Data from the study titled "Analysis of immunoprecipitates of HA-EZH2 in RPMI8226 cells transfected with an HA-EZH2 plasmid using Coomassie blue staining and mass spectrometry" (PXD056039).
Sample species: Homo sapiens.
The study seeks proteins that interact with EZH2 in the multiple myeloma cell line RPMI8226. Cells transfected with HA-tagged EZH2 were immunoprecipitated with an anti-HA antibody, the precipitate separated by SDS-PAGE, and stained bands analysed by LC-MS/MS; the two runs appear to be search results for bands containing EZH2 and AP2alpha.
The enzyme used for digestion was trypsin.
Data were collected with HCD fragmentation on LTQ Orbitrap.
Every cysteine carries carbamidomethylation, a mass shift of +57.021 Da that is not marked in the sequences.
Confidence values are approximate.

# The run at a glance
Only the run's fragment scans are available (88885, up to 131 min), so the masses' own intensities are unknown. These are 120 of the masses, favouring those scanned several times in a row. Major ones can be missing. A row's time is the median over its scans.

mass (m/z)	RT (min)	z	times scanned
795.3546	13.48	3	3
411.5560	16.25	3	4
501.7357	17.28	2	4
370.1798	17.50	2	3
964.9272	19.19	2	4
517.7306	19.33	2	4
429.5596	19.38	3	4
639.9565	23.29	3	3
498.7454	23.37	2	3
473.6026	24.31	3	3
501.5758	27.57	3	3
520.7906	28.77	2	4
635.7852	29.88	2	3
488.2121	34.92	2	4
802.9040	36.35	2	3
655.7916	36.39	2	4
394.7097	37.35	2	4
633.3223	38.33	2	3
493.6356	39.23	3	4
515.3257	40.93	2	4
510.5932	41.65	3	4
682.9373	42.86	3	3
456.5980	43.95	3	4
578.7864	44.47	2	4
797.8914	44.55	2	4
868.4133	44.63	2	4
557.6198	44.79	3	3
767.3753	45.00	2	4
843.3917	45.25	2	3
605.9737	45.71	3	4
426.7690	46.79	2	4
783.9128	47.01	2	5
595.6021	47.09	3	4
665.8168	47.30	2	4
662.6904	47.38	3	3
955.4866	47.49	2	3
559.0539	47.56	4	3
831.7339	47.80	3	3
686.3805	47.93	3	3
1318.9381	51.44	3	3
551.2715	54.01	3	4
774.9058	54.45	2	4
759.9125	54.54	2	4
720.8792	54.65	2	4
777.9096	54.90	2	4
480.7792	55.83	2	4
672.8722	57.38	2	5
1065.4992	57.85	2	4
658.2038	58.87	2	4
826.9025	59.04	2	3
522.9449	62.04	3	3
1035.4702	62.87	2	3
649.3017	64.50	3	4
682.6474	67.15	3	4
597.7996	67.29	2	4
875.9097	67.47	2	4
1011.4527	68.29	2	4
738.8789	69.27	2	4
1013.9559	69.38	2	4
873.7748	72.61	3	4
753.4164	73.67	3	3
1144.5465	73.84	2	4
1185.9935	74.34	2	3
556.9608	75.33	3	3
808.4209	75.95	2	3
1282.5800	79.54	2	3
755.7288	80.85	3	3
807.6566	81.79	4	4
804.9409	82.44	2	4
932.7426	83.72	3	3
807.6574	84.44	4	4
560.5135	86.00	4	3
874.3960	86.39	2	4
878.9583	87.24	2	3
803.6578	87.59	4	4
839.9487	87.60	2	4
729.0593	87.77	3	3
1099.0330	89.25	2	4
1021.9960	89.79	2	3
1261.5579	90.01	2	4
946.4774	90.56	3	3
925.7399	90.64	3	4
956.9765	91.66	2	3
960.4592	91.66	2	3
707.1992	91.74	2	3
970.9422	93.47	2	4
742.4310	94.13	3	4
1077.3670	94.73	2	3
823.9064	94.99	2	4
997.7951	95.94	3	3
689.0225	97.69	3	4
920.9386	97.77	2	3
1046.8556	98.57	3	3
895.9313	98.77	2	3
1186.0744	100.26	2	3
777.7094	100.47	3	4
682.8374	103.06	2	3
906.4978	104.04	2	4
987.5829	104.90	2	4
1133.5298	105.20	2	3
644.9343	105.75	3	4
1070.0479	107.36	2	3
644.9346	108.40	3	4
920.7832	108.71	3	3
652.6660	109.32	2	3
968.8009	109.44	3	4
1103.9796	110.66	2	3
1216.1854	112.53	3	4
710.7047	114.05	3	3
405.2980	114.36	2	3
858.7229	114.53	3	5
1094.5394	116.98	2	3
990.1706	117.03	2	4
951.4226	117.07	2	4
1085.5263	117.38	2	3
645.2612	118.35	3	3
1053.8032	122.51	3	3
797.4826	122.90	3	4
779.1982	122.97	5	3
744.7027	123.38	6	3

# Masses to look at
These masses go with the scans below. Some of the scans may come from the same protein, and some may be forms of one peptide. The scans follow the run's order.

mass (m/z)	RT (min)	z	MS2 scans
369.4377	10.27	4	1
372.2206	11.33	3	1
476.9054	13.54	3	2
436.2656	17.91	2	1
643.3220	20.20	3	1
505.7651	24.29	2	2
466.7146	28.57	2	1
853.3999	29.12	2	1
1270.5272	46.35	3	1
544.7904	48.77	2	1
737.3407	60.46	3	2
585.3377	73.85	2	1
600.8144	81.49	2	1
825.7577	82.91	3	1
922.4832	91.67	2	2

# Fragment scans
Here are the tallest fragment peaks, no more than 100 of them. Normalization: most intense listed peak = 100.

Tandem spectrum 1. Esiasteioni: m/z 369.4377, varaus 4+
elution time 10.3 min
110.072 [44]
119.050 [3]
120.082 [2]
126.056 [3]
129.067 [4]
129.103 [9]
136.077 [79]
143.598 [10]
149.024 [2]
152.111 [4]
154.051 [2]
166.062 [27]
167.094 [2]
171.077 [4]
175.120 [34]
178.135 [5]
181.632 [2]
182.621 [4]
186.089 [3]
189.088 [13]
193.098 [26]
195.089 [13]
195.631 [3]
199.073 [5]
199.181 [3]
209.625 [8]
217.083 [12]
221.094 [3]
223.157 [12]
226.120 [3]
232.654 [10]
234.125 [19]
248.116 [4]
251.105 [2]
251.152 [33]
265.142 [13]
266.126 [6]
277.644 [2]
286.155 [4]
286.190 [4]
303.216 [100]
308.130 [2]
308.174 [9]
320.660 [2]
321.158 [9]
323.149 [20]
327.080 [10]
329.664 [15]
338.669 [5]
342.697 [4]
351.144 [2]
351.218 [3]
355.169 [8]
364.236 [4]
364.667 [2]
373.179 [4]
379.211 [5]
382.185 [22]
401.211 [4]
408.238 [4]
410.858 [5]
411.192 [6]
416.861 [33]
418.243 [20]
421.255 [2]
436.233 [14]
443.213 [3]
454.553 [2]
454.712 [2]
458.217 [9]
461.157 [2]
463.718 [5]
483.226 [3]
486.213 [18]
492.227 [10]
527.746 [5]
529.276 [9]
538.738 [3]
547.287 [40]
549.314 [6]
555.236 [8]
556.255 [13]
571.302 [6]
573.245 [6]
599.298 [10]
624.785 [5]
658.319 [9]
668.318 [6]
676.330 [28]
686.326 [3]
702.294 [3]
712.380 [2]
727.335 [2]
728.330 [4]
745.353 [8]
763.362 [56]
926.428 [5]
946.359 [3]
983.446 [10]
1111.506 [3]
Candidates, best first: {"IIHGAGYSEEDKR": 0.99}
Protein: Guanine nucleotide-binding protein subunit alpha-11 (GNA11, P29992)
Labelled peaks: y1 (175.12), y2 (303.22), y2++ (152.11), y3 (418.24), y3++ (209.63), y4 (547.29), y5 (676.33), y5++ (338.67), y6 (763.36), y6++ (382.19), y7 (926.43), y7++ (463.72), y8 (983.45), y8++ (492.23), y9++ (527.75), y10 (1111.51), y10++ (556.26), y11++ (624.79), y11+++ (416.86), y12+++ (454.55), b3 (364.24), b3++ (182.62), b4 (421.26), b6 (549.31), b7 (712.38), y2-NH3 (286.19), y2-NH3++ (143.60), y3-NH3 (401.21), y4-H2O (529.28), y4-H2O++ (265.14), y5-H2O (658.32), y5-H2O++ (329.66), y6-H2O (745.35), y6-H2O++ (373.18), y7-H2O++ (454.71), y8-H2O++ (483.23), a2 (199.18), int. GA (129.07), int. HG-CO (167.09), int. GAG (186.09), int. SE-CO (189.09), int. GY-CO (193.10), int. HG (195.09), int. SE-H2O (199.07), int. SE (217.08), int. GY (221.09), int. IH-CO (223.16), int. YS (251.11), int. IH (251.15), int. HGA (266.13), int. IHG (308.17), int. HGAG (323.15), int. IHGA (379.21), int. SEED (461.16), immonium H (110.07), immonium Y (136.08)

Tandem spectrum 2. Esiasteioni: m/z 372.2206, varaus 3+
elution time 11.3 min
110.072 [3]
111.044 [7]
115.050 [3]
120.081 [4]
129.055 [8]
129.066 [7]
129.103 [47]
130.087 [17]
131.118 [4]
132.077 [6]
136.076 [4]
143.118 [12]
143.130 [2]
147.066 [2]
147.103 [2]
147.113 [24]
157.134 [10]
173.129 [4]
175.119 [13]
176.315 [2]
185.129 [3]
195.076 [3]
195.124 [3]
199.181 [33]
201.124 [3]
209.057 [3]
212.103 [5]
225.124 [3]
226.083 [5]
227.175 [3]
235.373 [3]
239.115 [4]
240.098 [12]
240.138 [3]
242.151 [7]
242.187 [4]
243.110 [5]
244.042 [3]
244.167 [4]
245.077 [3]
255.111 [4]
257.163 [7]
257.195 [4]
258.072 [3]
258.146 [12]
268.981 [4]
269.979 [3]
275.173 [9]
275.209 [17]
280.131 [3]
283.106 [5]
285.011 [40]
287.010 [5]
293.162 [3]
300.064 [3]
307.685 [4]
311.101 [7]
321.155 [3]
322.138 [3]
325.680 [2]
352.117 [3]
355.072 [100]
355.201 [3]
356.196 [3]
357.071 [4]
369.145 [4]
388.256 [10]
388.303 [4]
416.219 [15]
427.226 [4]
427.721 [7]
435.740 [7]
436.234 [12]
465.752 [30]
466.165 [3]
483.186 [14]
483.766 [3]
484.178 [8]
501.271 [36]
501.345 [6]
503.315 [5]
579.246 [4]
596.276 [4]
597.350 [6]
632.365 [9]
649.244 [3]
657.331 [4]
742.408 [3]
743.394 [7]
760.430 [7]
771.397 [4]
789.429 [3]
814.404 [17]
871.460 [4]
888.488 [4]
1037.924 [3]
Candidates, best first: {"LIQQEDIKK": 0.95}
Protein: L-2-hydroxyglutarate dehydrogenase, mitochondrial (L2HGDH, Q9H9P8)
Labelled peaks: y1 (147.11), y2 (275.21), y4 (503.32), y5 (632.37), y6 (760.43), y7 (888.49), b2 (227.18), y1-H2O (129.10), y1-NH3 (130.09), y5-H2O++ (307.69), y6-H2O (742.41), y6-NH3 (743.39), y7-NH3 (871.46), y7-H2O++ (435.74), y7-NH3++ (436.23), a2 (199.18)

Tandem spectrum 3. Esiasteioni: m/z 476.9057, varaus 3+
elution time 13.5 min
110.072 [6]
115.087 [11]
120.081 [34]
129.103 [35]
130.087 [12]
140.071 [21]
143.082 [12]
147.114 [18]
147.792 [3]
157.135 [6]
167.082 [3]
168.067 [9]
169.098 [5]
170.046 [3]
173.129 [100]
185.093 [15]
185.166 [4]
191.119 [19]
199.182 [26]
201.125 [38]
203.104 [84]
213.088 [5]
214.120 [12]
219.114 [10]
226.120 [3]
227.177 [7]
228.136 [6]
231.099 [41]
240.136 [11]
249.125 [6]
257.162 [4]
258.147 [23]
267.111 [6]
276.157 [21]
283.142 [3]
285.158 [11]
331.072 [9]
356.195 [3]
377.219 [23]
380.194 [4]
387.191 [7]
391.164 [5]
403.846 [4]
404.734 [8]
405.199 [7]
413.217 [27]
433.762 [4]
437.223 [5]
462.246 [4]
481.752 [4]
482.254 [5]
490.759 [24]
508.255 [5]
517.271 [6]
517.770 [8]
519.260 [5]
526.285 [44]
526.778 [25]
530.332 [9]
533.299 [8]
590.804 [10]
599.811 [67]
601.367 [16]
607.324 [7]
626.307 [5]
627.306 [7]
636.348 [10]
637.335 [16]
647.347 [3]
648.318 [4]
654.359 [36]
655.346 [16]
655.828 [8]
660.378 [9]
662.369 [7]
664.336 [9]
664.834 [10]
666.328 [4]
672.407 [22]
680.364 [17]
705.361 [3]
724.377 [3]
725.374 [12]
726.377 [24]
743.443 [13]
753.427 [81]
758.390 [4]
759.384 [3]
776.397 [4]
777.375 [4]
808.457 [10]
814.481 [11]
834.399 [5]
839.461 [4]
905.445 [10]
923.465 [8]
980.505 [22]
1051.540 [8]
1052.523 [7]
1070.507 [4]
Candidates, best first: {"TEFAGDKFKEEK": 0.99}
Protein: Mitochondrial import inner membrane translocase subunit TIM44 (TIMM44, O43615)
Labelled peaks: y1 (147.11), y2 (276.16), y3 (405.20), y3++ (203.10), y4 (533.30), y5 (680.36), y6 (808.46), y6++ (404.73), y7++ (462.25), y8 (980.51), y8++ (490.76), y9 (1051.54), y10++ (599.81), y11++ (664.34), b2 (231.10), y1-H2O (129.10), y1-NH3 (130.09), y2-H2O (258.15), y3-H2O (387.19), y8-H2O++ (481.75), y9-H2O++ (517.27), y9-NH3++ (517.77), y10-H2O++ (590.80), y11-NH3++ (655.83), b2-H2O (213.09), int. FAGD (391.16), immonium F (120.08), y11++ M+1 (664.83)

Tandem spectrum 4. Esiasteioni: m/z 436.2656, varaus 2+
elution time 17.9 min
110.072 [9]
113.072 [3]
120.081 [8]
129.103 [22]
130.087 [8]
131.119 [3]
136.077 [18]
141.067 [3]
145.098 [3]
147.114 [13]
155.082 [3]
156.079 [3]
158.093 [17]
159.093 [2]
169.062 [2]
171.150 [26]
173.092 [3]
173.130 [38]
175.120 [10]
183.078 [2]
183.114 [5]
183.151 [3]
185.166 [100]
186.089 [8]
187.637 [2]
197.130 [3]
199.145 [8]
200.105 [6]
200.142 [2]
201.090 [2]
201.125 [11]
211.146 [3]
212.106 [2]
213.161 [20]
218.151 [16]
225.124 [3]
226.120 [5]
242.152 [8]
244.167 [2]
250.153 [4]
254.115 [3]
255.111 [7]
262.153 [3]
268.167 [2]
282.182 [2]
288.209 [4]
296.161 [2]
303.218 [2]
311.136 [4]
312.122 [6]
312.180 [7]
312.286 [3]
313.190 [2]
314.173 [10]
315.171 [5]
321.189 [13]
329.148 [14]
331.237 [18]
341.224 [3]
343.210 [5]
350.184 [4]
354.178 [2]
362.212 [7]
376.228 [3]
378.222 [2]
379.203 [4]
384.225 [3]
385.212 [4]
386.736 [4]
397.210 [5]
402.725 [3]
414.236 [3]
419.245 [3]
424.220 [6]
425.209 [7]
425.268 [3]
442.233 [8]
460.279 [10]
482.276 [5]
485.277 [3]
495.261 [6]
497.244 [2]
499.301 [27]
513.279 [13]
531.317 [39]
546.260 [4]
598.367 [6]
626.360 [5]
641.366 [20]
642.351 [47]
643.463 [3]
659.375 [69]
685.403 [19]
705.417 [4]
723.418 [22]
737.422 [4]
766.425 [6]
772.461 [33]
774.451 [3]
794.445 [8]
Candidates, best first: {"VLQAELAK": 0.99}
Protein: G kinase-anchoring protein 1 (GKAP1, Q5VSY0)
Labelled peaks: y1 (147.11), y2 (218.15), y3 (331.24), y4 (460.28), y5 (531.32), y6 (659.38), y7 (772.46), y7++ (386.74), b2 (213.16), b3 (341.22), y1-H2O (129.10), y1-NH3 (130.09), y2-H2O (200.14), y2-NH3 (201.13), y6-H2O (641.37), y6-NH3 (642.35), y6-H2O++ (321.19), y7-NH3++ (378.22), a2 (185.17), int. AE-CO (173.09), int. AE-H2O (183.08), int. QA (200.11), int. AE (201.09), int. LQ (242.15), int. AEL-H2O (296.16), int. QAE-H2O (311.14), int. LQA (313.19), int. AEL (314.17), int. QAE (329.15), int. AELA (385.21), int. LQAE (442.23)

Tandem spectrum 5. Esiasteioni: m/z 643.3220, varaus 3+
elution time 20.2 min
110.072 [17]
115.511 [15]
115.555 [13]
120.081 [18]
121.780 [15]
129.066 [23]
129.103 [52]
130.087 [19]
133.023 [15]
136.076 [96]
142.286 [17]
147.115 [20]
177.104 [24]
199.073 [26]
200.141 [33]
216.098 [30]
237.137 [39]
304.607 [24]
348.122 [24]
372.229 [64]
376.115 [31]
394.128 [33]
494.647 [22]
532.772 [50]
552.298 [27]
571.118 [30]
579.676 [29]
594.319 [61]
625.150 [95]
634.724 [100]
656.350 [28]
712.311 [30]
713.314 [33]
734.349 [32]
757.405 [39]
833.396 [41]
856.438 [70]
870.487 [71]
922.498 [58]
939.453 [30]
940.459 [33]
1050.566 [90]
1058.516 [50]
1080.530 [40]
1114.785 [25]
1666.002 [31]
Candidates, best first: {"TNSQGHTM[+15.9949]AIITFHPQK isolated at M+1": 0.90}
Protein: tRNA (uracil-5-)-methyltransferase homolog B (TRMT2B, Q96GJ1)
Labelled peaks: y1 (147.12), y3 (372.23), y5 (656.35), y6 (757.41), y7 (870.49), y15++ (856.44), b2 (216.10), y1-H2O (129.10), y1-NH3 (130.09), b2-NH3 (199.07), immonium H (110.07), immonium F (120.08)

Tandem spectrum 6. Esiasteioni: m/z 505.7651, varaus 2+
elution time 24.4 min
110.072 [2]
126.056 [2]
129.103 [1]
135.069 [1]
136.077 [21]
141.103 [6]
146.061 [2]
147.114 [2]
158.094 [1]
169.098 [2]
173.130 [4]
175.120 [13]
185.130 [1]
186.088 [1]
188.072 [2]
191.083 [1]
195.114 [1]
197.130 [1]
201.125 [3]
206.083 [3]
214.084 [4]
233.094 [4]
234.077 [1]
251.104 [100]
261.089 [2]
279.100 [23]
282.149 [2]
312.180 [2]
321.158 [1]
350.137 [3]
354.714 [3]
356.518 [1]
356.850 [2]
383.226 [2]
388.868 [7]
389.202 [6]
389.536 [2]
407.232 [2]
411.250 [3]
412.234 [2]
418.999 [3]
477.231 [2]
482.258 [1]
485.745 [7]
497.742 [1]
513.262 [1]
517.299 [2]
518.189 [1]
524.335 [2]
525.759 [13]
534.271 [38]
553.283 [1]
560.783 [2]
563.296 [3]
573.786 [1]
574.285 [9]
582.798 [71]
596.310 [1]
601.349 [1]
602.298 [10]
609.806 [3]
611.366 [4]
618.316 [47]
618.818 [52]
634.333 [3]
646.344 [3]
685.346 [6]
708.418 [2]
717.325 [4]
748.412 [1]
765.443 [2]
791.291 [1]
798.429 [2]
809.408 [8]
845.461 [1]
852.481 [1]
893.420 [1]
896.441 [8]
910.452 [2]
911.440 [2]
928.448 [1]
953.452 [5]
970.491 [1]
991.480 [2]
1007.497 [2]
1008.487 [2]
Candidates, best first: {"LSYEEQLK isolated at M+1": 0.65}
Protein: tRNA (uracil-5-)-methyltransferase homolog B (TRMT2B, Q96GJ1), if the peptide is right
Labelled peaks: y1 (147.11), y4 (517.30), y5 (646.34), y6 (809.41), y7 (896.44), b2 (201.13), y1-H2O (129.10), a2 (173.13), immonium Y (136.08)

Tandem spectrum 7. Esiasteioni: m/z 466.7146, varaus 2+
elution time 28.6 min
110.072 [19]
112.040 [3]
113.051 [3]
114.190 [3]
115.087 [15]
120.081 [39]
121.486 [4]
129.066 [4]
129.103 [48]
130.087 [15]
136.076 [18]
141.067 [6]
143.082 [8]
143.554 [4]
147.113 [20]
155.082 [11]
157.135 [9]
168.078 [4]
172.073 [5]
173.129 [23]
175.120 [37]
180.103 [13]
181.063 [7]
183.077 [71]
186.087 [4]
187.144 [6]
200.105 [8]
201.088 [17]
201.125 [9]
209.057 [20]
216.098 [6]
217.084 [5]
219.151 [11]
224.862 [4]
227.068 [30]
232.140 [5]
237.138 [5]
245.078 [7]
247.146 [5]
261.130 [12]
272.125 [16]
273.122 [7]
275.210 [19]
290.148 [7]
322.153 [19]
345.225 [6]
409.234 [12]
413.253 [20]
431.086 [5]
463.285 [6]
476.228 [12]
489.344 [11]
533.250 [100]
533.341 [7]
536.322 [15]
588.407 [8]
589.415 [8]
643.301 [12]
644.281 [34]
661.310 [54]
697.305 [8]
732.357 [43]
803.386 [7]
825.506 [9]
Candidates, best first: {"[+42.0106]-SAAQGWDR": 0.99}
Protein: Kelch domain-containing protein 10 (KLHDC10, Q6PID8)
Labelled peaks: y1 (175.12), y2 (290.15), y3 (476.23), y4 (533.25), y5 (661.31), y7 (803.39), b2 (201.09), b3 (272.13), y2-NH3 (273.12), y5-H2O (643.30), y5-NH3 (644.28), y5-H2O++ (322.15), b2-H2O (183.08)

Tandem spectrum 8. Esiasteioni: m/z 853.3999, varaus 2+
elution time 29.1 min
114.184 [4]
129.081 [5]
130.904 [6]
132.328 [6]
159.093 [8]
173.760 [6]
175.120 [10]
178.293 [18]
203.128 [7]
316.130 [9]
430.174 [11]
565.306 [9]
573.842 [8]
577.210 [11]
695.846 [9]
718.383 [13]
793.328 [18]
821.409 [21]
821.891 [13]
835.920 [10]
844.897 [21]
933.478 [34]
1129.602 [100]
Candidates, best first: {"WENM[+15.9949]PVSQSLQTNR": 0.90}
Protein: Vacuolar protein-sorting-associated protein 36 (VPS36, Q86VN1)
Labelled peaks: y1 (175.12), y6 (718.38), y8 (933.48), y10 (1129.60), y10++ (565.31), y12++ (695.85), b2 (316.13), b3 (430.17), b4 (577.21), prec-CH4SO++ (821.41), prec-NH3++ (844.90), immonium W (159.09)

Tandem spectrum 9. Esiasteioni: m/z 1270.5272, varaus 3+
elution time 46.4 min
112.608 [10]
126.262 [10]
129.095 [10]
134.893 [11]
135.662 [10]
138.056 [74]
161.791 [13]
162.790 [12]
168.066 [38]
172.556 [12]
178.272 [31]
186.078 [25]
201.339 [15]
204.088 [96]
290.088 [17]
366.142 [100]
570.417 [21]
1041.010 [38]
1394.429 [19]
Candidates, best first: not identified

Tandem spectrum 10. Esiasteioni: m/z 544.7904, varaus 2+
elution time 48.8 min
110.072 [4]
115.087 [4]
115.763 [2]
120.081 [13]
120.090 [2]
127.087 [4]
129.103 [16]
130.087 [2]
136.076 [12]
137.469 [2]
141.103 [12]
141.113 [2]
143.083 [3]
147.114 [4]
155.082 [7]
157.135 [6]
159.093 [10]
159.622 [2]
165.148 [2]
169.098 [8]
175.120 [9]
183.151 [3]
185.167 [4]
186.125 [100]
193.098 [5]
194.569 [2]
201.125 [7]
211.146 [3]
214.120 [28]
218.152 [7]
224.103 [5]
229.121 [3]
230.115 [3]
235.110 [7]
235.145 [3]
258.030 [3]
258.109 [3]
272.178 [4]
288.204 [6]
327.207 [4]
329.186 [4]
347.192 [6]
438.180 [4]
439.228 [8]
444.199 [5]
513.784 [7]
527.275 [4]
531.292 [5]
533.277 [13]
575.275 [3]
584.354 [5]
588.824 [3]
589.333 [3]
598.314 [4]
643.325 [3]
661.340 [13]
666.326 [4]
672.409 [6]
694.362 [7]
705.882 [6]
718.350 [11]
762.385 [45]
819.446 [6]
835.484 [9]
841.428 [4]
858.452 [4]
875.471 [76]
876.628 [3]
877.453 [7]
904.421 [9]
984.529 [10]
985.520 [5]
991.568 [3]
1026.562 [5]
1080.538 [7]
Candidates, best first: {"NVITQWEAK": 0.99}
Protein: G kinase-anchoring protein 1 (GKAP1, Q5VSY0)
Labelled peaks: y1 (147.11), y2 (218.15), y3 (347.19), y4 (533.28), y5 (661.34), y6 (762.39), y7 (875.47), b2 (214.12), b3 (327.21), y1-H2O (129.10), y1-NH3 (130.09), y2-NH3 (201.13), y3-H2O (329.19), y5-H2O (643.33), y7-NH3 (858.45), a2 (186.13), int. TQ (230.12), immonium W (159.09)

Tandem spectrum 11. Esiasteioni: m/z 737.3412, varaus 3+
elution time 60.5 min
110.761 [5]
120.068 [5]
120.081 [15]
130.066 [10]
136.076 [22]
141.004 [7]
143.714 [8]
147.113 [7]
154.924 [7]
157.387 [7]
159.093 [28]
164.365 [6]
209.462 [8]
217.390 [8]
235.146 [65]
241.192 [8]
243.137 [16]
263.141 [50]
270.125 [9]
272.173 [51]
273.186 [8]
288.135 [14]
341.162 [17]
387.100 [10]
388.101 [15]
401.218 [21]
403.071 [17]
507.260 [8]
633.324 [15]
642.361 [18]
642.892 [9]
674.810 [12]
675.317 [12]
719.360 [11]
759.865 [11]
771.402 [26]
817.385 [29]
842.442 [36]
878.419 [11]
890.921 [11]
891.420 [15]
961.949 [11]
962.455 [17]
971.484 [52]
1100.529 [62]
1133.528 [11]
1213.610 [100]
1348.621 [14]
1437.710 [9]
Candidates, best first: {"WTAAFN[+0.9840]GITNSEFHTGQAEK": 0.90}
Protein: tRNA (uracil-5-)-methyltransferase homolog B (TRMT2B, Q96GJ1)
Labelled peaks: y1 (147.11), y6 (633.32), y10 (1133.53), y12 (1348.62), y12++ (674.81), y14++ (759.87), y15++ (817.39), y16++ (890.92), y18++ (961.95), y19+++ (675.32), b2 (288.14), y2-NH3++ (130.07), b2-H2O (270.13), b3-H2O (341.16), immonium F (120.08), immonium W (159.09), y16++ M+1 (891.42), y18++ M+1 (962.46)

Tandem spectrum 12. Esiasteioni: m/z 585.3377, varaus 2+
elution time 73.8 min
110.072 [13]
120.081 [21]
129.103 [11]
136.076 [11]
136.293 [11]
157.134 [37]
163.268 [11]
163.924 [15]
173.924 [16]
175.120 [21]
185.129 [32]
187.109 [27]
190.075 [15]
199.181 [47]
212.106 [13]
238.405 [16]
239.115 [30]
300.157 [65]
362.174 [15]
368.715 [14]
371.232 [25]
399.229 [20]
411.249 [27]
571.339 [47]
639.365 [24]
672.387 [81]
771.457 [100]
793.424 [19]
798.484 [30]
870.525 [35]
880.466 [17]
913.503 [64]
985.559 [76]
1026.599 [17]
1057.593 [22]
Candidates, best first: {"LADVVTPLWR": 0.99}
Protein: tRNA (uracil-5-)-methyltransferase homolog B (TRMT2B, Q96GJ1)
Labelled peaks: y1 (175.12), y4 (571.34), y5 (672.39), y6 (771.46), y7 (870.53), y8 (985.56), b2 (185.13), b3 (300.16), b4 (399.23), a2 (157.13), a4 (371.23)

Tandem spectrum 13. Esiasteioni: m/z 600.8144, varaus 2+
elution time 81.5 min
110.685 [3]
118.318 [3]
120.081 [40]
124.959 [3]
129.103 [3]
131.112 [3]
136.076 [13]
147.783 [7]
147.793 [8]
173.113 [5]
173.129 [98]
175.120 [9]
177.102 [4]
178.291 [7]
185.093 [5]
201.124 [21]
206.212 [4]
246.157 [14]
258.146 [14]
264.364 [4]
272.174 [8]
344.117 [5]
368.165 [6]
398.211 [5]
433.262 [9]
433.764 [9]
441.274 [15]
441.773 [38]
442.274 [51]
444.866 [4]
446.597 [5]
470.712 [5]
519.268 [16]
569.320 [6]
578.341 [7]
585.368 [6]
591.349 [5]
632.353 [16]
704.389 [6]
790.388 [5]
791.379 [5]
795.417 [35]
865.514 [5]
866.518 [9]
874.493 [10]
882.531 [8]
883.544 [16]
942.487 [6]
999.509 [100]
Candidates, best first: {"TVGFYLGTWR isolated at M+1": 0.99}
Protein: tRNA (uracil-5-)-methyltransferase homolog B (TRMT2B, Q96GJ1)
Labelled peaks: y1 (175.12), y4 (519.27), y5 (632.35), y6 (795.42), y6++ (398.21), y7 (942.49), y8 (999.51), b2 (201.12), b3 (258.15), a2 (173.13), int. GFY (368.17), immonium F (120.08), immonium Y (136.08)

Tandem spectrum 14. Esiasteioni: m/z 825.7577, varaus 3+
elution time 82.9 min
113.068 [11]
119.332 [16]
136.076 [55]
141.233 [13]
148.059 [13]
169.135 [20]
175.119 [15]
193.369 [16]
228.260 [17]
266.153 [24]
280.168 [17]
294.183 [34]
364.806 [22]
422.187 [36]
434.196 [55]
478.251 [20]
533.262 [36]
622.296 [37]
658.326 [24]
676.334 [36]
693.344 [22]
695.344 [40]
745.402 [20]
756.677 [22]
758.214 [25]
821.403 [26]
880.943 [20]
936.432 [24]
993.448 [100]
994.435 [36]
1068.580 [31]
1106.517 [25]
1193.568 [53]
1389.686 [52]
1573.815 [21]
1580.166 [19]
Candidates, best first: {"VVM[+15.9949]TQTPLSLPVSLGDQASISCR": 0.99}
Labelled peaks: y1 (175.12), y3 (422.19), y5 (622.30), y6 (693.34), y7 (821.40), y8 (936.43), y9 (993.45), y10 (1106.52), y11 (1193.57), y13 (1389.69), y13++ (695.34), b6 (676.33), b6-H2O (658.33), b10-H2O (1068.58)

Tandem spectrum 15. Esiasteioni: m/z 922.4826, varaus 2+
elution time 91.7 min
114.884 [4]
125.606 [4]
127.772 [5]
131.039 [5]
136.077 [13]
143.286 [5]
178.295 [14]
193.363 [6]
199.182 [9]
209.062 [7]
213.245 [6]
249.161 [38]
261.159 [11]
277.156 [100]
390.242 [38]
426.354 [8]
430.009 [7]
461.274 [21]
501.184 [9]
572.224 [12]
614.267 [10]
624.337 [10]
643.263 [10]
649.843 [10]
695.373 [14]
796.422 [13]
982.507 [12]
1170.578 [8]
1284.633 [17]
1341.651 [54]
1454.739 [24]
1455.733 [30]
Candidates, best first: {"IYILGGGTSWTAYSLNK": 0.99}
Protein: Kelch domain-containing protein 10 (KLHDC10, Q6PID8)
Labelled peaks: y2 (261.16), y4 (461.27), y5 (624.34), y6 (695.37), y7 (796.42), y8 (982.51), y10 (1170.58), y12 (1284.63), y13 (1341.65), y14 (1454.74), b2 (277.16), b3 (390.24), a2 (249.16), immonium Y (136.08), y14 M+1 (1455.73)

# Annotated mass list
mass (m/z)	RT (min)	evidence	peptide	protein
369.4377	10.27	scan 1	IIHGAGYSEEDKR	GNA11
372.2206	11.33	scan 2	LIQQEDIKK	L2HGDH
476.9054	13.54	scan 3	TEFAGDKFKEEK	TIMM44
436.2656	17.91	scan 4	VLQAELAK	GKAP1
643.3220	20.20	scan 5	TNSQGHTM[+15.9949]AIITFHPQK isolated at M+1	TRMT2B
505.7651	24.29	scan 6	LSYEEQLK isolated at M+1 (uncertain)	TRMT2B, if the peptide is right
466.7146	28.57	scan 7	[+42.0106]-SAAQGWDR	KLHDC10
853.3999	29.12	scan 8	WENM[+15.9949]PVSQSLQTNR	VPS36
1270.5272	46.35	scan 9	no label	-
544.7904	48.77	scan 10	NVITQWEAK	GKAP1
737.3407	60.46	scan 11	WTAAFN[+0.9840]GITNSEFHTGQAEK	TRMT2B
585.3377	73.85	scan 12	LADVVTPLWR	TRMT2B
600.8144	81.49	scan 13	TVGFYLGTWR isolated at M+1	TRMT2B
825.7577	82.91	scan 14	VVM[+15.9949]TQTPLSLPVSLGDQASISCR	-
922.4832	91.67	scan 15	IYILGGGTSWTAYSLNK	KLHDC10

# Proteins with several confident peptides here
- Scans 4 and 10: 2 peptides of G kinase-anchoring protein 1 (GKAP1, Q5VSY0). These scans cover residues 274-282 and 342-349 of its 366 residues.
- Scans 5, 11, 12 and 13: 4 peptides of tRNA (uracil-5-)-methyltransferase homolog B (TRMT2B, Q96GJ1). These scans cover residues 84-93, 170-179, 233-249 and 384-403 of its 504 residues. Scan 6 may belong here too.
- Scans 7 and 15: 2 peptides of Kelch domain-containing protein 10 (KLHDC10, Q6PID8). These scans cover residues 2-9 and 272-288 of its 442 residues.